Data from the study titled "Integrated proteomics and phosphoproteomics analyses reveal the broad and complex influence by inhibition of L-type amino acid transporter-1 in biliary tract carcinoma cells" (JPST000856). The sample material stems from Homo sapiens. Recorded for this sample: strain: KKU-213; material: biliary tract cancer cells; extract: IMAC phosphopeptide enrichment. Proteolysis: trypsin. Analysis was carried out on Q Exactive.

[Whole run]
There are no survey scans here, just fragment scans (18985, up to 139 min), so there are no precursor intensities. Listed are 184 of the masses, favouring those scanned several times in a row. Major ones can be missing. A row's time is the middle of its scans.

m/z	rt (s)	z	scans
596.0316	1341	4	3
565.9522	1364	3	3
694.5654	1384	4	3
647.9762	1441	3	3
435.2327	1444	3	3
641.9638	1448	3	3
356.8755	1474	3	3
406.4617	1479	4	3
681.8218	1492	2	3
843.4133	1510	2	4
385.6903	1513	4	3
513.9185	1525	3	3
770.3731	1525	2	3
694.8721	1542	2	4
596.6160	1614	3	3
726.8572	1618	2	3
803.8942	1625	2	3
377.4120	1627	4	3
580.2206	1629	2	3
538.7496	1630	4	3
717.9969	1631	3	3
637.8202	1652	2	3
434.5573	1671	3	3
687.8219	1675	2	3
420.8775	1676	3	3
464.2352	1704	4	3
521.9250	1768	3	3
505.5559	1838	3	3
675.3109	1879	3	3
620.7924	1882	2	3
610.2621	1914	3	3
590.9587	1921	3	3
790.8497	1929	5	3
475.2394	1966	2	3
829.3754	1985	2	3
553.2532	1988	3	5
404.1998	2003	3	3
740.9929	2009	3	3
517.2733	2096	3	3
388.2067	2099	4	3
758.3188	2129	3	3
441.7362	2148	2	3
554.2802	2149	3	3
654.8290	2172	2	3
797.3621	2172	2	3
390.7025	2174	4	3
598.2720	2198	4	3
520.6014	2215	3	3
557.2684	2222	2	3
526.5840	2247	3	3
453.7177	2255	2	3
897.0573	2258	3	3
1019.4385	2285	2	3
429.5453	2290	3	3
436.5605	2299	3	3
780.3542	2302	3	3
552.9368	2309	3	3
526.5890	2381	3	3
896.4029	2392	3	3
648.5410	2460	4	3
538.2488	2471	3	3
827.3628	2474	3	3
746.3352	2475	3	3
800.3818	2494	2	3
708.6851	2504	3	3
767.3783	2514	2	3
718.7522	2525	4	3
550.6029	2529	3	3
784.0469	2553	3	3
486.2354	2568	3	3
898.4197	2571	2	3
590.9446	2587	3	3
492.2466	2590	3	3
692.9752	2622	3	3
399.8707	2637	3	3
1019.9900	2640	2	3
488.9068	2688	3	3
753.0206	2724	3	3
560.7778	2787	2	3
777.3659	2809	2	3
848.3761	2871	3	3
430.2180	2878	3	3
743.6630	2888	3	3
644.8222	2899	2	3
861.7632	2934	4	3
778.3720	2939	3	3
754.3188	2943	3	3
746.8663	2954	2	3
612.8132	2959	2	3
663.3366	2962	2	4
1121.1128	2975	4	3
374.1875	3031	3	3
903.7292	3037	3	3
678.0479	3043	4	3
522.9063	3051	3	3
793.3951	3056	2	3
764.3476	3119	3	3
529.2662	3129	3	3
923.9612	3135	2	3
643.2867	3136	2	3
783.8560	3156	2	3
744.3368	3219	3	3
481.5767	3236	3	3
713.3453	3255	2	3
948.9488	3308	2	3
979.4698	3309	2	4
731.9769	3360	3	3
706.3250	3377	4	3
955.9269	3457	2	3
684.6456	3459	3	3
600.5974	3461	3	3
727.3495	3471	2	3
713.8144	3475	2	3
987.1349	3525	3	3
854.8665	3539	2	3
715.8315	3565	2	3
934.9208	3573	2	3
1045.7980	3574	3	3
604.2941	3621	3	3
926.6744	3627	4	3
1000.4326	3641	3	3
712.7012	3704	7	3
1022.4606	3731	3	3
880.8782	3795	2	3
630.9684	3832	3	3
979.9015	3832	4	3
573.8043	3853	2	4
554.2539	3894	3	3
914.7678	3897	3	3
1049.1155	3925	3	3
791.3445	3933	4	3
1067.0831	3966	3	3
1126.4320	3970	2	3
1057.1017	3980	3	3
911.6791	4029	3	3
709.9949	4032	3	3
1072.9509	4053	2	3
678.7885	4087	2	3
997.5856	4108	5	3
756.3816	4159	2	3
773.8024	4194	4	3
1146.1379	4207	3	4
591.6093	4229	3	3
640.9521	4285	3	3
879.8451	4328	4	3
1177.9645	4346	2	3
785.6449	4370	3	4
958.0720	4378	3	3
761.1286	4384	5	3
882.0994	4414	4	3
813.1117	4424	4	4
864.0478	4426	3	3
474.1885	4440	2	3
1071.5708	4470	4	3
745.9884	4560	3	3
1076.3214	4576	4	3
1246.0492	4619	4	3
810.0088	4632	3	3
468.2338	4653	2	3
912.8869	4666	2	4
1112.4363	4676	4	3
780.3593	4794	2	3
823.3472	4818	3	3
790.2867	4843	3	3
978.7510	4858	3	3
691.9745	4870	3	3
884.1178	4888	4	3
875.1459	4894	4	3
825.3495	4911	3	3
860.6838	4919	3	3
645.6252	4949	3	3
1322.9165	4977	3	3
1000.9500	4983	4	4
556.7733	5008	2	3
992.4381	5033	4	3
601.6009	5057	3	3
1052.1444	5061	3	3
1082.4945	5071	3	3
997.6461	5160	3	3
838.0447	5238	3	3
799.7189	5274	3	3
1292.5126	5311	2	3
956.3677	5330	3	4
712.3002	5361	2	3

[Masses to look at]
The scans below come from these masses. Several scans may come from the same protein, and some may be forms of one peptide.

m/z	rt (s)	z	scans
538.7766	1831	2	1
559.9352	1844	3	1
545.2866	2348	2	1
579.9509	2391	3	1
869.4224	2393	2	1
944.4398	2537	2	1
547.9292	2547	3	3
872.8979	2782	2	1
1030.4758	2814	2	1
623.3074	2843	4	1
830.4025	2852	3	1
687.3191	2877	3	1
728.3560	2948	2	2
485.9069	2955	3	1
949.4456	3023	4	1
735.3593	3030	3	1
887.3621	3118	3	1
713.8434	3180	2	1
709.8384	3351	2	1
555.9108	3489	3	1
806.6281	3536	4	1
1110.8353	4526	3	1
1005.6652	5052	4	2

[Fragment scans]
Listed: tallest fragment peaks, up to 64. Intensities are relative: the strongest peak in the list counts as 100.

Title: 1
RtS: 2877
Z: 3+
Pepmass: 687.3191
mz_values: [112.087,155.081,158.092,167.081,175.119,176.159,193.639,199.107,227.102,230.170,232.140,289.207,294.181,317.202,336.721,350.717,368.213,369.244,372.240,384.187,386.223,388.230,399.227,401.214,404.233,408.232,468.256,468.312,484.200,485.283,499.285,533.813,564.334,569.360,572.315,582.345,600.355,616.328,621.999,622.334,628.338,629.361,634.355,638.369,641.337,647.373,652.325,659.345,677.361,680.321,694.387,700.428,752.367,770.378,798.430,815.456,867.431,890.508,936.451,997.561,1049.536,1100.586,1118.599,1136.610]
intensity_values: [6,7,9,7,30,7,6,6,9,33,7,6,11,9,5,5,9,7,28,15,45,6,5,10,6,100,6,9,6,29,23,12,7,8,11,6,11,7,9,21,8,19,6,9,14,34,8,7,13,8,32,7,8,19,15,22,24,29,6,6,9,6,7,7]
Candidates, best first:
- [TMT6plex]-RVTNDIS[Phospho]PES[Phospho]SPGVGR - 0.75
- [TMT6plex]-RVTNDIS[Phospho]PESS[Phospho]PGVGR - 0.20
Marked peaks, assuming the first: 408.232 = b5 2+; 230.170 = whole tag; 175.119 = y1; 485.283 = y5; 867.431 = y9-H3PO4; 499.285 = b7-H3PO4 2+; 815.456 = b5; 770.378 = y8-H3PO4; 798.430 = b5-NH3; 641.337 = y7-H3PO4; 572.315 = y6; 227.102 = PE internal; 468.312 = b2-NH3; 158.092 = y1-NH3; 569.360 = b3-NH3; 155.081 = PG internal; 232.140 = y2; 700.428 = b4; 997.561 = b7-H3PO4; 388.230 = y4; 112.087 = imm. R-NH3; 199.107 = PE-CO internal; 193.639 = b1 2+; 468.256 = y5-NH3; 399.227 = b5-H2O 2+; 350.717 = b4 2+

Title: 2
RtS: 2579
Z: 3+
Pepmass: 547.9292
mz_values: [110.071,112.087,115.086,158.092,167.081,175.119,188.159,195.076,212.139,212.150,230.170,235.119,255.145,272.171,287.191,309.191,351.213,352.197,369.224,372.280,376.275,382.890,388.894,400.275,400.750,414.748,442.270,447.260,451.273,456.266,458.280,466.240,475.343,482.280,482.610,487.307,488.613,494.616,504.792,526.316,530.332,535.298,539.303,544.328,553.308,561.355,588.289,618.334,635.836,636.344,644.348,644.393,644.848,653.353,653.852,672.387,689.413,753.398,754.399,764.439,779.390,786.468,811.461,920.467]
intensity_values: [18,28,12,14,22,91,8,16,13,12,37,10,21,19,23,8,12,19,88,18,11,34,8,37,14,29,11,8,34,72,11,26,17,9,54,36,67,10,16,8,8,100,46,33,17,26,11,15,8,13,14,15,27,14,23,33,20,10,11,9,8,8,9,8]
Candidates, best first:
- [TMT6plex]-GLSGQRT[Phospho]PS[Phospho]PPR - 0.99
Marked peaks: 535.298 = y5-H3PO4; 175.119 = y1; 369.224 = y3; 456.266 = b7-H3PO4 2+; 400.275 = b2; 230.170 = whole tag; 487.307 = b3; 672.387 = b5; 544.328 = b4; 414.748 = b6 2+; 112.087 = imm. R-NH3; 287.191 = b1; 255.145 = y2-NH3; 272.171 = y2; 352.197 = y3-NH3; 372.280 = a2; 504.792 = b8-H3PO4 2+; 644.393 = a5; 158.092 = y1-NH3; 351.213 = y3-H2O; 588.289 = b9-H3PO4 2+; 811.461 = b6-NH3; 526.316 = b4-H2O

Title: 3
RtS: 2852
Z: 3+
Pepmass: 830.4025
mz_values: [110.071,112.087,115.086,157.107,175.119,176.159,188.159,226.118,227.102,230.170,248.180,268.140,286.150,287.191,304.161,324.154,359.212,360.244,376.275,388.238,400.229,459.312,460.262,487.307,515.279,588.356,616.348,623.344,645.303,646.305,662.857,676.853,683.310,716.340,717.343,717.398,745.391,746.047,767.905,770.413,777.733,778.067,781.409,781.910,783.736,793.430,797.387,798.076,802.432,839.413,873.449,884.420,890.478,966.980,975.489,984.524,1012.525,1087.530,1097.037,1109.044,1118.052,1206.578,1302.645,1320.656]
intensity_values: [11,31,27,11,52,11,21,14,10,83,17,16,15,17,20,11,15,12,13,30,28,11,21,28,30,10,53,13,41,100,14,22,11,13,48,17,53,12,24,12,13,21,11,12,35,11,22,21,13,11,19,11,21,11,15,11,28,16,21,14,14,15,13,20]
Candidates, best first:
- [TMT6plex]-GTVEEQRPPELS[Phospho]PGAGDRER - 0.99
Marked peaks: 230.170 = whole tag; 745.391 = b5; 616.348 = b4; 175.119 = y1; 112.087 = imm. R-NH3; 515.279 = b7 2+; 388.238 = b2; 1012.525 = b7-NH3; 487.307 = b3; 767.905 = b12-H3PO4 2+; 676.853 = b10 2+; 460.262 = y3; 304.161 = y2; 873.449 = b6; 717.398 = a5; 287.191 = b1; 286.150 = y2-H2O; 226.118 = PGA internal; 360.244 = a2; 157.107 = y1-H2O; 459.312 = a3; 839.413 = y8-H2O; 324.154 = PPE internal; 588.356 = a4

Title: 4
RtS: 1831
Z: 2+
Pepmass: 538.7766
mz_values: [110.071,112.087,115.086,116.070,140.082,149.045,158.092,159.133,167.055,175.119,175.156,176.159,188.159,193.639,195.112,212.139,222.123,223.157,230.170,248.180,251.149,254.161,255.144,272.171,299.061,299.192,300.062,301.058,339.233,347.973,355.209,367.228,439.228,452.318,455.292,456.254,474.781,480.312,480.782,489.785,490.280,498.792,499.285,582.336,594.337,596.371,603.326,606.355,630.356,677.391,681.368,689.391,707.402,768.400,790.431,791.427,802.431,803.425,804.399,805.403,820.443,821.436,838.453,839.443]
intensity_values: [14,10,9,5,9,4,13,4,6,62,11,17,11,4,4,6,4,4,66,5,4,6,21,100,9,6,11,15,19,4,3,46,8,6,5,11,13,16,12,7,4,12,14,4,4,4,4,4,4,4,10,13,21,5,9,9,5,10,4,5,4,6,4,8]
Candidates, best first:
- [TMT6plex]-HLGST[Phospho]PR - 0.90
- [TMT6plex]-HLGS[Phospho]TPR - 0.05
Marked peaks, assuming the first: 272.171 = y2; 230.170 = whole tag; 175.119 = y1; 367.228 = b1; 707.402 = b5-H3PO4; 255.144 = y2-NH3; 339.233 = a1; 480.312 = b2; 110.071 = imm. H; 158.092 = y1-NH3; 112.087 = imm. R-NH3; 489.785 = precursor-H3PO4 2+; 254.161 = y2-H2O; 452.318 = a2; 606.355 = b4-H2O; 355.209 = y3-H3PO4

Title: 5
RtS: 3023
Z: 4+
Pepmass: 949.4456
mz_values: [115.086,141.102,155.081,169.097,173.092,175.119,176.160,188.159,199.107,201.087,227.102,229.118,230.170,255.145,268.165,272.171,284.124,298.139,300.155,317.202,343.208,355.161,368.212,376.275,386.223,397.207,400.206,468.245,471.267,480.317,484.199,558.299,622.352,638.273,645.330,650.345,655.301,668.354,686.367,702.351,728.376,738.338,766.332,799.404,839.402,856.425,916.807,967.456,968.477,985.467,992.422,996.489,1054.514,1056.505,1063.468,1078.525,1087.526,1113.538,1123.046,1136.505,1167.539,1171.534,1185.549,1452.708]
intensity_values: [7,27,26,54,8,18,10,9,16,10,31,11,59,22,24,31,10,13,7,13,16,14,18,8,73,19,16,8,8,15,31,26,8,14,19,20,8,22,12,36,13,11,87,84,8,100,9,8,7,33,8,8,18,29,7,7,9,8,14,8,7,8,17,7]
Candidates, best first: not identified

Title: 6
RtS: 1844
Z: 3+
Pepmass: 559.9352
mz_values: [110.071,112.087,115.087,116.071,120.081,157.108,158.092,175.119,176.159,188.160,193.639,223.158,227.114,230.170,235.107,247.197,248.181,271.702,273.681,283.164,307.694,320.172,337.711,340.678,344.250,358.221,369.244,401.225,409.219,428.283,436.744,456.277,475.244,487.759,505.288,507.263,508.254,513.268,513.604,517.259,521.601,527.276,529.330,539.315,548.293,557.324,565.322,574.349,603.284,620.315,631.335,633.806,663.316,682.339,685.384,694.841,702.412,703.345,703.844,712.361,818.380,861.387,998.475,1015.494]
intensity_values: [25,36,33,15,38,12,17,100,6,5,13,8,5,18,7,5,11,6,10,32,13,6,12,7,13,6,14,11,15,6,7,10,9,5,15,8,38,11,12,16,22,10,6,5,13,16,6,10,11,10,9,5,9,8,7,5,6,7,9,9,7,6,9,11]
Candidates, best first:
- [TMT6plex]-RSTQS[Phospho]EDFSRR - 0.99
Marked peaks: 175.119 = y1; 508.254 = b7-H3PO4 2+; 120.081 = imm. F; 112.087 = imm. R-NH3; 283.164 = y4 2+; 230.170 = whole tag; 158.092 = y1-NH3; 557.324 = b3-NH3; 548.293 = y4-NH3; 193.639 = b1 2+; 157.108 = y1-H2O; 401.225 = y3-NH3; 1015.494 = b7-H3PO4; 527.276 = precursor-H3PO4 3+; 574.349 = b3; 456.277 = b2-NH3; 663.316 = y5-NH3; 235.107 = FS internal; 685.384 = b4-NH3; 340.678 = y5 2+; 702.412 = b4; 565.322 = y4

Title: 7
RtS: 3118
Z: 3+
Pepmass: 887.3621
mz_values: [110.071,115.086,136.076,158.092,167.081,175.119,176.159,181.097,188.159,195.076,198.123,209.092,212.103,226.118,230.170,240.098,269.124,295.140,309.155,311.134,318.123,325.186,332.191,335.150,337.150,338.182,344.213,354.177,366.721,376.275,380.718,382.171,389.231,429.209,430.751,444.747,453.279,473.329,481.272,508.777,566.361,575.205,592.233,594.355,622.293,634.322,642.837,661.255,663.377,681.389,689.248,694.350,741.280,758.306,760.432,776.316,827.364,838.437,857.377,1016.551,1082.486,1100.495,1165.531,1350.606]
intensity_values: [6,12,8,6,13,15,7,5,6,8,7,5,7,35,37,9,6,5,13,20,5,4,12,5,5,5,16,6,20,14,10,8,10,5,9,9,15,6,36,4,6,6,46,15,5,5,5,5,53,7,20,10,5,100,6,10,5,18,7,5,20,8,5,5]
Candidates, best first: no reliable match

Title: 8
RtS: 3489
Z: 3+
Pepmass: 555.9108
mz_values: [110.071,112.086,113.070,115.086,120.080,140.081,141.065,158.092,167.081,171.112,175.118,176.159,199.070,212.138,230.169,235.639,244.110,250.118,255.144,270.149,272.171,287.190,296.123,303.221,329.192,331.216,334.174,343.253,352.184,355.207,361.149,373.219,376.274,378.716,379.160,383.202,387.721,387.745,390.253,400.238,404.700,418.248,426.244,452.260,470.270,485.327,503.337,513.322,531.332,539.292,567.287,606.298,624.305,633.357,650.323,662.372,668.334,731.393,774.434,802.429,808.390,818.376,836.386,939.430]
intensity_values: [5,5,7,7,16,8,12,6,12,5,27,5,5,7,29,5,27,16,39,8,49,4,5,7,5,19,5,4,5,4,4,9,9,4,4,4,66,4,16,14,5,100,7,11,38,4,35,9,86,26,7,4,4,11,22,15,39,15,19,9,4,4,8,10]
Candidates, best first:
- [TMT6plex]-TSLMS[Phospho]AES[Phospho]PTPR - 0.99
Marked peaks: 418.248 = b2; 531.332 = b3; 272.171 = y2; 255.144 = y2-NH3; 668.334 = y6-H3PO4; 470.270 = y4; 503.337 = a3; 230.169 = whole tag; 175.118 = y1; 539.292 = y5-H3PO4; 331.216 = b1; 390.253 = a2; 662.372 = b4; 731.393 = b5-H3PO4; 400.238 = b2-H2O; 452.260 = y4-H2O; 373.219 = y3; 802.429 = b6-H3PO4; 513.322 = b3-H2O; 270.149 = y5-H3PO4 2+; 303.221 = a1; 158.092 = y1-NH3; 112.086 = imm. R-NH3; 235.639 = y4 2+; 355.207 = y3-H2O

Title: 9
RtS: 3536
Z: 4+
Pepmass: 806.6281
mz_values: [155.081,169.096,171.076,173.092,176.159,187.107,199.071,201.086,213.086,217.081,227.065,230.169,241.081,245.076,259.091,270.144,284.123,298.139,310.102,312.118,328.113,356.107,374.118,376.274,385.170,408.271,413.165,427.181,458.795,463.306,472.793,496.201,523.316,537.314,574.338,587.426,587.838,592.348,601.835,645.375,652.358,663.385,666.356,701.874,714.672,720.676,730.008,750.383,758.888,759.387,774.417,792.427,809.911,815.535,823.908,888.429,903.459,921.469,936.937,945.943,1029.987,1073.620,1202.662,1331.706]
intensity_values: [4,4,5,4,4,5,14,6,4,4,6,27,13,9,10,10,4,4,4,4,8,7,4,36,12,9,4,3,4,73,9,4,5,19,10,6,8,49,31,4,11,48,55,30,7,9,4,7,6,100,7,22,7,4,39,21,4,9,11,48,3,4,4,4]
Candidates, best first: no confident match

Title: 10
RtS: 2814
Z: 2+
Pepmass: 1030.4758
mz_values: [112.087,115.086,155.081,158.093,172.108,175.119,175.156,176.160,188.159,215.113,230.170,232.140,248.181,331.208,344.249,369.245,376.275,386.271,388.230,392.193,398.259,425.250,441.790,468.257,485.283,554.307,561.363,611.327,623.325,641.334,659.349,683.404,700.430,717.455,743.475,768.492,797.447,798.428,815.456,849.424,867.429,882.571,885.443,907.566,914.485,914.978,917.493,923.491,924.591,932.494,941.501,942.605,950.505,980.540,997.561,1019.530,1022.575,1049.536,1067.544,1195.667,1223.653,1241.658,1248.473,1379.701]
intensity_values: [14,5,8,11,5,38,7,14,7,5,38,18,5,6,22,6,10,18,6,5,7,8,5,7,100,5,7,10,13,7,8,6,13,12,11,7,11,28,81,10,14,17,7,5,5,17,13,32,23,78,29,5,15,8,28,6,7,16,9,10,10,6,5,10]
Candidates, best first:
- [TMT6plex]-RVTNDIS[Phospho]PESS[Phospho]PGVGR - 0.95
Marked peaks: 485.283 = y5; 815.456 = b5; 175.119 = y1; 230.170 = whole tag; 798.428 = b5-NH3; 997.561 = b7-H3PO4; 232.140 = y2; 386.271 = b1; 112.087 = imm. R-NH3; 867.429 = y9-H3PO4; 700.430 = b4; 158.093 = y1-NH3; 797.447 = b5-H2O; 1223.653 = b9-H3PO4; 155.081 = PG internal; 468.257 = y5-NH3; 641.334 = y7-H3PO4; 388.230 = y4; 683.404 = b4-NH3; 331.208 = y3; 215.113 = y2-NH3; 554.307 = y6-H3PO4

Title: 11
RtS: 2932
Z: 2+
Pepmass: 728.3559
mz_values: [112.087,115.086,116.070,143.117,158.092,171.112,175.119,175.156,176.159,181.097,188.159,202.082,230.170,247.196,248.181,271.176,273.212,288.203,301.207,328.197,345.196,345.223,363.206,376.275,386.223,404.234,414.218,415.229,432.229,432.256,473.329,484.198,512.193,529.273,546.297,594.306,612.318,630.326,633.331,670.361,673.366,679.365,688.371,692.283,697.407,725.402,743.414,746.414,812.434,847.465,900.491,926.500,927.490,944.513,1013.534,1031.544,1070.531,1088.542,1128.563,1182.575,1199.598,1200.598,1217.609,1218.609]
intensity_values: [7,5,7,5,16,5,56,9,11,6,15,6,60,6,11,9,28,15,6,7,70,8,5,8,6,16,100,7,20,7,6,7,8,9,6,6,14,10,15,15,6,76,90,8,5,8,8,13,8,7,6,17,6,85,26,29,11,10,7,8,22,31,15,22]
Candidates, best first:
- [TMT6plex]-DS[Phospho]PTLSNSGIR - 0.99
Marked peaks: 414.218 = b2-H3PO4; 944.513 = y9; 679.365 = precursor-H3PO4 2+; 345.196 = b1; 230.170 = whole tag; 175.119 = y1; 1013.534 = y10-H3PO4; 926.500 = y9-H2O; 158.092 = y1-NH3; 288.203 = y2; 633.331 = y6; 612.318 = b4-H3PO4; 746.414 = y7; 1070.531 = b9-H3PO4; 271.176 = y2-NH3; 529.273 = y5-NH3; 512.193 = b2; 692.283 = b4-H2O; 725.402 = b5-H3PO4; 345.223 = y3; 812.434 = b6-H3PO4; 432.256 = y4; 415.229 = y4-NH3; 328.197 = y3-NH3; 112.087 = imm. R-NH3; 847.465 = y8; 484.198 = a2; 546.297 = y5; 202.082 = SN internal; 927.490 = y9-NH3; 171.112 = GI internal; 143.117 = GI-CO internal

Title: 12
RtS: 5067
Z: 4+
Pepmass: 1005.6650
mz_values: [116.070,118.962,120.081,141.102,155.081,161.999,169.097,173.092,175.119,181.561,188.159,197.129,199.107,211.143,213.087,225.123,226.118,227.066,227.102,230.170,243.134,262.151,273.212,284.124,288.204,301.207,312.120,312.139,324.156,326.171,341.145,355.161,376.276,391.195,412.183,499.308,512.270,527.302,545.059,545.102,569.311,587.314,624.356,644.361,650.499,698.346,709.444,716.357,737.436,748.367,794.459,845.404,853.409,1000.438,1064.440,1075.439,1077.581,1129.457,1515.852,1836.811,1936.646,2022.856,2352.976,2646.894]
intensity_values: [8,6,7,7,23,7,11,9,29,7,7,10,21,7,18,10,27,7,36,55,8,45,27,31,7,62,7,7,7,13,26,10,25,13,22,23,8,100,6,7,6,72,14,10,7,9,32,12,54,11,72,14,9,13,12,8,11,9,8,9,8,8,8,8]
Candidates, best first: not identified

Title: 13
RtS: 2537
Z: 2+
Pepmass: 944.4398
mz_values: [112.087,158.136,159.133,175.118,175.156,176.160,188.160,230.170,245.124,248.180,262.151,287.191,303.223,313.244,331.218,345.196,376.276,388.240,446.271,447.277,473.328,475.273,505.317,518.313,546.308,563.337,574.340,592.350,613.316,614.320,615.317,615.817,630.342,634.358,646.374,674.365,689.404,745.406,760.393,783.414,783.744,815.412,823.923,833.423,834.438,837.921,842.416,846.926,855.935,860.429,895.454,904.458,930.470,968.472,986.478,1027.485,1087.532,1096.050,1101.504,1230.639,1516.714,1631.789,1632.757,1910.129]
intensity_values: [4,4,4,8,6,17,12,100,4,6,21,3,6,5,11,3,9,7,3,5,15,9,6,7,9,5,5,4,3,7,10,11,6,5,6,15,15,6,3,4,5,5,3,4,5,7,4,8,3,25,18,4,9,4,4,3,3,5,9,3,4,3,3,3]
Candidates, best first:
- [TMT6plex]-TGSAQADGS[Phospho]DSEK[TMT6plex]P - 0.99
Marked peaks: 230.170 = whole tag; 860.429 = b7; 895.454 = precursor-H3PO4 2+; 674.365 = b5; 689.404 = y4; 473.328 = y2; 331.218 = b1; 930.470 = y7-H3PO4; 546.308 = b4; 475.273 = b3; 1101.504 = b10-H3PO4; 388.240 = b2; 518.313 = a4; 837.921 = b13-H3PO4 2+; 646.374 = a5; 745.406 = b6; 303.223 = a1; 574.340 = SEK[TMT6plex] internal; 447.277 = a3; 986.478 = b9-H3PO4; 842.416 = b7-H2O

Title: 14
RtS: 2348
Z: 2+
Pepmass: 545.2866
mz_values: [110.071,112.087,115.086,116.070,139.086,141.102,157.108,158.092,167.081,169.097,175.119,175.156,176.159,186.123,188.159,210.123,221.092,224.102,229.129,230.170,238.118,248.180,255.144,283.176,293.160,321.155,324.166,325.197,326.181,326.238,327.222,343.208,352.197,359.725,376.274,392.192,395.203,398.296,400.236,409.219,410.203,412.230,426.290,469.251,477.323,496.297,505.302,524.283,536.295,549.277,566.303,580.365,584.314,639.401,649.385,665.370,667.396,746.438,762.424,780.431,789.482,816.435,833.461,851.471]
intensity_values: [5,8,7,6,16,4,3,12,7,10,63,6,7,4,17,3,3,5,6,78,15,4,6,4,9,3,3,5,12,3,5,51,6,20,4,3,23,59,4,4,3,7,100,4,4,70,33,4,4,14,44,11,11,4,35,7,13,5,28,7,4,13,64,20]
Candidates, best first:
- [TMT6plex]-PVPGS[Phospho]PAR - 0.99
Marked peaks: 426.290 = b2; 230.170 = whole tag; 496.297 = precursor-H3PO4 2+; 175.119 = y1; 398.296 = a2; 343.208 = y3; 566.303 = y6-H3PO4; 649.385 = b5-H3PO4; 326.181 = y3-NH3; 158.092 = y1-NH3; 580.365 = b4; 169.097 = PA internal; 112.087 = imm. R-NH3; 412.230 = y4-H3PO4; 665.370 = y7-H3PO4; 229.129 = y2-NH3; 325.197 = y3-H2O; 327.222 = b1; 746.438 = b6-H3PO4; 469.251 = y5-H3PO4; 141.102 = PA-CO internal; 157.108 = y1-H2O

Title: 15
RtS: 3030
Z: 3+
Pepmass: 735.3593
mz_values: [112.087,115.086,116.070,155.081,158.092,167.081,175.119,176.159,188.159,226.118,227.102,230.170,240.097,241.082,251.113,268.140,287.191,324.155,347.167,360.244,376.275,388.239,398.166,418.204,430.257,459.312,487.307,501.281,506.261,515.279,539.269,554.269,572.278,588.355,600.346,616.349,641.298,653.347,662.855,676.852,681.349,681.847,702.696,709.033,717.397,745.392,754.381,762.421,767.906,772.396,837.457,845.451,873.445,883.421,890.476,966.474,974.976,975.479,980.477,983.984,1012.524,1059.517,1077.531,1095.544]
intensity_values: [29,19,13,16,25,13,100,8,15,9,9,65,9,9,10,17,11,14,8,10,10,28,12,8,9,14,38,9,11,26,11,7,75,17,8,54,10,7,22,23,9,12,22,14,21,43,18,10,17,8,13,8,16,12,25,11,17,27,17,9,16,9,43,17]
Against scan 3, the neutral mass is about 285.13 Da lighter. The peaks in common include that scan's b2, b3, b4, b5, b6, b7 2+, b10 2+ and y1.
Candidates, best first:
- [TMT6plex]-GTVEEQRPPELS[Phospho]PGAGDR - 0.99
Marked peaks: 175.119 = y1; 572.278 = y6; 230.170 = whole tag; 616.349 = b4; 1077.531 = y11-H3PO4; 745.392 = b5; 487.307 = b3; 112.087 = imm. R-NH3; 388.239 = b2; 515.279 = b7 2+; 158.092 = y1-NH3; 676.852 = b10 2+; 702.696 = precursor-H3PO4 3+; 717.397 = a5; 754.381 = y8-H3PO4; 588.355 = a4; 767.906 = b12-H3PO4 2+; 980.477 = y10-H3PO4; 155.081 = PG internal; 1012.524 = b7-NH3; 873.445 = b6; 459.312 = a3; 324.155 = PPE internal; 681.847 = y13-H3PO4 2+ isotope; 883.421 = y9-H3PO4; 398.166 = PGAGD internal; 287.191 = b1; 539.269 = y11-H3PO4 2+; 360.244 = a2; 641.298 = y7-H3PO4; 227.102 = PE internal; 681.349 = y13-H3PO4 2+; 226.118 = PGA internal; 347.167 = y3; 845.451 = a6; 418.204 = y4; 554.269 = y6-H2O

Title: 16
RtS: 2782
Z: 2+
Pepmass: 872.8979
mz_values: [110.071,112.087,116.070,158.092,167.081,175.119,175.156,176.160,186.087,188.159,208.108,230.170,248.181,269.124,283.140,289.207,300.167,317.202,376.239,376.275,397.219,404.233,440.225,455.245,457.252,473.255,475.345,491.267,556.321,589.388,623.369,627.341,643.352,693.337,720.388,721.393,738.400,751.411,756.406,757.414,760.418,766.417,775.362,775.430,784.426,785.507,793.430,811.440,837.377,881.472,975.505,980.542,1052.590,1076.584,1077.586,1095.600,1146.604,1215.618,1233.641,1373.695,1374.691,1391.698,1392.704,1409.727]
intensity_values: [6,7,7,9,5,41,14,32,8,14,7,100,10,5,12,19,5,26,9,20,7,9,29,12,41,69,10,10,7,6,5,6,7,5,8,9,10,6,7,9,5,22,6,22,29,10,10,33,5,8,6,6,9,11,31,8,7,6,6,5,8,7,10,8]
Candidates, best first: no peptide assigned

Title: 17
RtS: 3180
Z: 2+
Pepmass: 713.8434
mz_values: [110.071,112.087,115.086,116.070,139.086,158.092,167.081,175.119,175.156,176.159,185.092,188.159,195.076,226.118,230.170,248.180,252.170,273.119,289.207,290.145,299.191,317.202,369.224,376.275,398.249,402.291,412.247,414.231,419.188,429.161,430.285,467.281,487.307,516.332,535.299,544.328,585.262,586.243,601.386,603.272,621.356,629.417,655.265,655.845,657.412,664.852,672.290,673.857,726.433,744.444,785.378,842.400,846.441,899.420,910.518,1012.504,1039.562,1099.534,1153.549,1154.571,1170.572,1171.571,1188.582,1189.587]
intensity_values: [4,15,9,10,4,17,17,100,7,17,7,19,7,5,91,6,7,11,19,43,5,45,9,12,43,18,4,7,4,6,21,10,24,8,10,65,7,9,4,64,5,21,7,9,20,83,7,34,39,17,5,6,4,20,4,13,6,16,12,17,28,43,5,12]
Candidates, best first:
- [TMT6plex]-SLGGIS[Phospho]PSEDR - 0.98
Marked peaks: 175.119 = y1; 230.170 = whole tag; 664.852 = precursor-H3PO4 2+; 544.328 = b4; 603.272 = y5; 317.202 = b1; 290.145 = y2; 726.433 = b6-H3PO4; 487.307 = b3; 629.417 = a5; 430.285 = b2; 899.420 = y9-H3PO4; 657.412 = b5; 289.207 = a1; 402.291 = a2; 167.081 = PS-H2O internal; 158.092 = y1-NH3; 112.087 = imm. R-NH3; 1012.504 = y10-H3PO4; 273.119 = y2-NH3; 586.243 = y5-NH3; 516.332 = a4; 185.092 = PS internal; 585.262 = y5-H2O; 672.290 = y6-H3PO4; 1039.562 = b9-H3PO4; 429.161 = PSED internal; 842.400 = y8-H3PO4; 785.378 = y7-H3PO4; 419.188 = y3; 910.518 = b8-H3PO4

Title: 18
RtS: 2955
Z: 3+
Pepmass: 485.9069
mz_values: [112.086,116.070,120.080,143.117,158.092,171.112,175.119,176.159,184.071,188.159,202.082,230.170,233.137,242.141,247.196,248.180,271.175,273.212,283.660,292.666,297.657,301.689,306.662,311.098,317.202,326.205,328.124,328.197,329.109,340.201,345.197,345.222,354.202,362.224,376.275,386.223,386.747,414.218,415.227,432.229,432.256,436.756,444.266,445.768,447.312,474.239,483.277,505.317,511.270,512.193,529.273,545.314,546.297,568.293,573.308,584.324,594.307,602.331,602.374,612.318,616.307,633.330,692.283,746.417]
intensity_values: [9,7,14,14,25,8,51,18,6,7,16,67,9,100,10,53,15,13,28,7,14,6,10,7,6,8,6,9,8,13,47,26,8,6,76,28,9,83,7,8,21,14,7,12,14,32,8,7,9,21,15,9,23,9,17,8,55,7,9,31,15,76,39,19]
The same neutral mass as scan 11, at another charge and at about the same time. Shared peaks include scan 11's b1, b2, y1, y3, y4, y5, y6 and y7.
Candidates, best first:
- [TMT6plex]-DS[Phospho]PTLSNSGIR - 0.99
Marked peaks: 414.218 = b2-H3PO4; 633.330 = y6; 230.170 = whole tag; 175.119 = y1; 345.197 = b1; 692.283 = b4-H2O; 612.318 = b4-H3PO4; 345.222 = y3; 158.092 = y1-NH3; 546.297 = y5; 512.193 = b2; 432.256 = y4; 746.417 = y7; 202.082 = SN internal; 271.175 = y2-NH3; 616.307 = y6-NH3; 529.273 = y5-NH3; 143.117 = GI-CO internal; 511.270 = b3-H3PO4; 112.086 = imm. R-NH3; 328.197 = y3-NH3; 171.112 = GI internal; 415.227 = y4-NH3; 184.071 = SN-H2O internal; 317.202 = a1

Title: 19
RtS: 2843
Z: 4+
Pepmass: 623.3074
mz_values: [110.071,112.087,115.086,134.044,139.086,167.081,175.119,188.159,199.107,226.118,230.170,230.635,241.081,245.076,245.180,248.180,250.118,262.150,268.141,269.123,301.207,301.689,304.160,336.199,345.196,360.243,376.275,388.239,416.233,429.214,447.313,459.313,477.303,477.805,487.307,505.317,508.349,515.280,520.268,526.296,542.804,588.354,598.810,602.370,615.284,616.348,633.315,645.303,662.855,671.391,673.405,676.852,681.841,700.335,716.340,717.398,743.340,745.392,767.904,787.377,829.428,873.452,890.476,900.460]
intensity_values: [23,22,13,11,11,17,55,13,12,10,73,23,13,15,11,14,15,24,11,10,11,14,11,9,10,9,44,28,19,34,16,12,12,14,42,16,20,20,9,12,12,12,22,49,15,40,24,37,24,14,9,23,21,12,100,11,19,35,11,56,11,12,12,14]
Candidates, best first:
- [TMT6plex]-GTVEEQRPPELS[Phospho]PGAGDRER isolated at M+1 - 0.99
Marked peaks: 230.170 = whole tag; 175.119 = y1; 487.307 = b3; 616.348 = b4; 745.392 = b5; 429.214 = y8 2+; 388.239 = b2; 633.315 = y12-H3PO4 2+; 676.852 = b10 2+; 230.635 = y3 2+; 112.087 = imm. R-NH3; 681.841 = y13-H3PO4 2+; 515.280 = b7 2+; 743.340 = y7-NH3; 615.284 = y5-NH3; 873.452 = b6; 588.354 = a4; 459.313 = a3; 304.160 = y2; 767.904 = b12-H3PO4 2+; 717.398 = a5; 226.118 = PGA internal; 520.268 = y10-H3PO4 2+; 360.243 = a2

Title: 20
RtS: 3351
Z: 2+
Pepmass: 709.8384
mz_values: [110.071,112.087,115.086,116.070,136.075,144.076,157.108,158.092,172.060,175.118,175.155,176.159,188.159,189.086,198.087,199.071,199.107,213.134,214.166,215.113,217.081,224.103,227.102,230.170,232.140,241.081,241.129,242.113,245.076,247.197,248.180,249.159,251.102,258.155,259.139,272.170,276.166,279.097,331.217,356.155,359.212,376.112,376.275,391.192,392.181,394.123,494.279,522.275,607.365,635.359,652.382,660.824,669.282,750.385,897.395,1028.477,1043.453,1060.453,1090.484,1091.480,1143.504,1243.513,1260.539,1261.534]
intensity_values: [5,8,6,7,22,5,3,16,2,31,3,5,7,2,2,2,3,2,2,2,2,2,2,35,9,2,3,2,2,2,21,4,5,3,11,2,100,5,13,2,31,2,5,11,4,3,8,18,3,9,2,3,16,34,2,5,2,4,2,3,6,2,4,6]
Candidates, best first:
- [TMT6plex]-EYLDYDDTR - 0.99
Marked peaks: 276.166 = y2; 230.170 = whole tag; 750.385 = b4; 175.118 = y1; 359.212 = b1; 136.075 = imm. Y; 522.275 = b2; 158.092 = y1-NH3; 669.282 = y5; 331.217 = a1; 259.139 = y2-NH3; 391.192 = y3; 635.359 = b3; 494.279 = a2; 112.087 = imm. R-NH3; 1143.504 = b7; 1028.477 = b6; 279.097 = DY internal; 251.102 = DY-CO internal; 1060.453 = y8; 392.181 = YLD internal; 157.108 = y1-H2O; 394.123 = DYD internal; 258.155 = y2-H2O; 607.365 = a3; 217.081 = DT internal; 189.086 = DT-CO internal; 897.395 = y7; 199.071 = DT-H2O internal

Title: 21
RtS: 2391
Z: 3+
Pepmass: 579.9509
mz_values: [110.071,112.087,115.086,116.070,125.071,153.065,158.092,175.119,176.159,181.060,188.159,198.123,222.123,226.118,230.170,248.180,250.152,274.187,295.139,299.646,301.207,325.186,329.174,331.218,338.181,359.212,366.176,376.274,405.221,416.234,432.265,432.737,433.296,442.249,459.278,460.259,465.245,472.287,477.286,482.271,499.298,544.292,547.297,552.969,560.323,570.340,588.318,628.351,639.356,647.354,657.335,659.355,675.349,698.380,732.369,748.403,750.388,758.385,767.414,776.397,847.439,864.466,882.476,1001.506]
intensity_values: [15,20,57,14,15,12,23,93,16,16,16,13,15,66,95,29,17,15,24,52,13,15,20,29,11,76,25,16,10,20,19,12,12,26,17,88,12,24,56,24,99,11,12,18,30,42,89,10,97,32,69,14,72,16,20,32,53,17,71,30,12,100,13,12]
Candidates, best first:
- [TMT6plex]-ETQSTPQS[Phospho]APQVR - 0.99
Marked peaks: 864.466 = y8-H3PO4; 499.298 = y4; 639.356 = y6-H3PO4; 230.170 = whole tag; 175.119 = y1; 588.318 = b3; 460.259 = b2; 359.212 = b1; 675.349 = b4; 767.414 = y7-H3PO4; 657.335 = b4-H2O; 226.118 = PQ internal; 570.340 = y5; 748.403 = a5; 647.354 = a4; 776.397 = b5; 560.323 = a3; 331.218 = a1; 442.249 = b2-H2O; 482.271 = y4-NH3; 158.092 = y1-NH3; 112.087 = imm. R-NH3; 432.265 = a2; 758.385 = b5-H2O; 250.152 = y4 2+; 274.187 = y2; 325.186 = PQV internal; 198.123 = PQ-CO internal; 1001.506 = b7; 432.737 = y8-H3PO4 2+

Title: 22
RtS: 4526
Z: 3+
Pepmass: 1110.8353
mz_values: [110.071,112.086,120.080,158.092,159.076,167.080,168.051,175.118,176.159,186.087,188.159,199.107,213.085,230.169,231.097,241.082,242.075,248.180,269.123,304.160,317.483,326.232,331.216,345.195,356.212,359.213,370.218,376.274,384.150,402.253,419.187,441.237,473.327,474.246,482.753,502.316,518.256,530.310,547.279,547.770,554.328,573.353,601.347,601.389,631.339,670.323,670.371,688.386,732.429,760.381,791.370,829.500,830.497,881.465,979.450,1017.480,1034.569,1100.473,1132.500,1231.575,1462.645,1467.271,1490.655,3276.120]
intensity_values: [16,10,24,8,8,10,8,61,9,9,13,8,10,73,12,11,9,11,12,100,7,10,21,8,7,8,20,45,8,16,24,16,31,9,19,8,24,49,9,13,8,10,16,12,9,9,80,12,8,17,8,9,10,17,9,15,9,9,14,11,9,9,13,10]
Candidates, best first:
- [TMT6plex]-TAQAS[Phospho]PNTELDFGGAAGSDVDQEEIVDER - 0.98
Marked peaks: 304.160 = y2; 670.371 = b5-H3PO4; 230.169 = whole tag; 175.118 = y1; 530.310 = b3; 419.187 = y3; 518.256 = y4; 120.080 = imm. F; 331.216 = b1; 760.381 = y6; 881.465 = b7-H3PO4; 402.253 = b2; 601.347 = b4; 1017.480 = y8; 1132.500 = y9; 1490.655 = y13; 231.097 = TE internal; 1231.575 = y10; 213.085 = TE-H2O internal; 573.353 = a4; 112.086 = imm. R-NH3; 631.339 = y5; 979.450 = b7; 186.087 = GGA internal; 158.092 = y1-NH3; 502.316 = a3

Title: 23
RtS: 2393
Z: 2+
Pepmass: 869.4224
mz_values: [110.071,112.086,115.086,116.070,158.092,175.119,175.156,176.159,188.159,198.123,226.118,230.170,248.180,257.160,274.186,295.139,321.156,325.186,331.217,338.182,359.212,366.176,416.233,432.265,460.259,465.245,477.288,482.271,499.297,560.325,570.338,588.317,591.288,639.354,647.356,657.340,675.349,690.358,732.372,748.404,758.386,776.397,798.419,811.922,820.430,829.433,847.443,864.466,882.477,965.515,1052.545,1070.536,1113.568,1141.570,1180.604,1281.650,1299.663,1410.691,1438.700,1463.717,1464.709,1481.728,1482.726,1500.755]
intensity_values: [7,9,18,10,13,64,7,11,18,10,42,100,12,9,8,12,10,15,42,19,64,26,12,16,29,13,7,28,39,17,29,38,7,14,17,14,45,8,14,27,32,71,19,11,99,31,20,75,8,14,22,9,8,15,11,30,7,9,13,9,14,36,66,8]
Same neutral mass as scan 21, in a different charge state and at about the same time. The peaks in common include that scan's b2, b3, b4, b5, y1, y2, y4 and y5.
Candidates, best first:
- [TMT6plex]-ETQSTPQS[Phospho]APQVR - 0.99
Marked peaks: 230.170 = whole tag; 820.430 = precursor-H3PO4 2+; 864.466 = y8-H3PO4; 776.397 = b5; 175.119 = y1; 359.212 = b1; 675.349 = b4; 226.118 = PQ internal; 331.217 = a1; 499.297 = y4; 588.317 = b3; 758.386 = b5-H2O; 1281.650 = y12-H3PO4; 460.259 = b2; 570.338 = y5; 482.271 = y4-NH3; 748.404 = a5; 1052.545 = y10-H3PO4; 560.325 = a3; 647.356 = a4; 432.265 = a2; 325.186 = PQV internal; 1141.570 = b9-H3PO4; 639.354 = y6-H3PO4; 965.515 = y9-H3PO4; 657.340 = b4-H2O; 158.092 = y1-NH3; 1180.604 = y11-H3PO4; 198.123 = PQ-CO internal; 257.160 = y2-NH3; 1070.536 = b8-H3PO4; 112.086 = imm. R-NH3; 274.186 = y2

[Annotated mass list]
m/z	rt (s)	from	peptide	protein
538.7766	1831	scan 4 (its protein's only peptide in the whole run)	[TMT6plex]-HLGST[Phospho]PR (site uncertain)	DHX38 (rests on one peptide)
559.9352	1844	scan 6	[TMT6plex]-RSTQS[Phospho]EDFSRR	RASAL2 (or a close relative)
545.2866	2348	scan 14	[TMT6plex]-PVPGS[Phospho]PAR	CROCC
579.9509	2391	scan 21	[TMT6plex]-ETQSTPQS[Phospho]APQVR	RASAL2 (or a close relative)
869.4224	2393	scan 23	[TMT6plex]-ETQSTPQS[Phospho]APQVR	RASAL2 (or a close relative)
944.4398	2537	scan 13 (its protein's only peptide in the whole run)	[TMT6plex]-TGSAQADGS[Phospho]DSEK[TMT6plex]P	CELSR1 (rests on one peptide)
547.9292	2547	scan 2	[TMT6plex]-GLSGQRT[Phospho]PS[Phospho]PPR	CROCC
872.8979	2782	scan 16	no label	-
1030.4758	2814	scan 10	[TMT6plex]-RVTNDIS[Phospho]PESS[Phospho]PGVGR	PCM1
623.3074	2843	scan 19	[TMT6plex]-GTVEEQRPPELS[Phospho]PGAGDRER isolated at M+1	LRCH4
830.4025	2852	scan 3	[TMT6plex]-GTVEEQRPPELS[Phospho]PGAGDRER	LRCH4
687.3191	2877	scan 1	[TMT6plex]-RVTNDIS[Phospho]PES[Phospho]SPGVGR (site uncertain)	PCM1
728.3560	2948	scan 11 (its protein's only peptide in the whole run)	[TMT6plex]-DS[Phospho]PTLSNSGIR	ATP13A1 (rests on one peptide)
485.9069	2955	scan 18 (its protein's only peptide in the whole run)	[TMT6plex]-DS[Phospho]PTLSNSGIR	ATP13A1 (rests on one peptide)
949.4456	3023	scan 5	no label	-
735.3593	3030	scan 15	[TMT6plex]-GTVEEQRPPELS[Phospho]PGAGDR	LRCH4
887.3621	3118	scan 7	no label	-
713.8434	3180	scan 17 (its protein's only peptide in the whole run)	[TMT6plex]-SLGGIS[Phospho]PSEDR	MYO9A (rests on one peptide)
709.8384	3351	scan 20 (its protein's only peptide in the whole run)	[TMT6plex]-EYLDYDDTR	NOC4L (rests on one peptide)
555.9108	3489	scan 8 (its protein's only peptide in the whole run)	[TMT6plex]-TSLMS[Phospho]AES[Phospho]PTPR	PSEN2 (rests on one peptide)
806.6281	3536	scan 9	no label	-
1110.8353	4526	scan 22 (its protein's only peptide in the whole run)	[TMT6plex]-TAQAS[Phospho]PNTELDFGGAAGSDVDQEEIVDER	RNF14 (rests on one peptide)
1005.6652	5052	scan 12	no label	-

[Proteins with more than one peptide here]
- Scans 2 and 14: 2 peptides of Rootletin (CROCC, Q5TZA2). These scans cover residues 486-497 and 1456-1463 of its 2017 residues.
- Scans 3, 15 and 19: 2 peptides of Leucine-rich repeat and calponin homology domain-containing protein 4 (LRCH4, O75427). These scans cover residues 369-388 of its 683 residues.
- Scans 6, 21 and 23: 2 peptides of Isoform 2 of Ras GTPase-activating protein nGAP (RASAL2, Q9UJF2-2). These scans cover residues 892-904 and 978-988 of its 1280 residues. Each could also come from a close relative.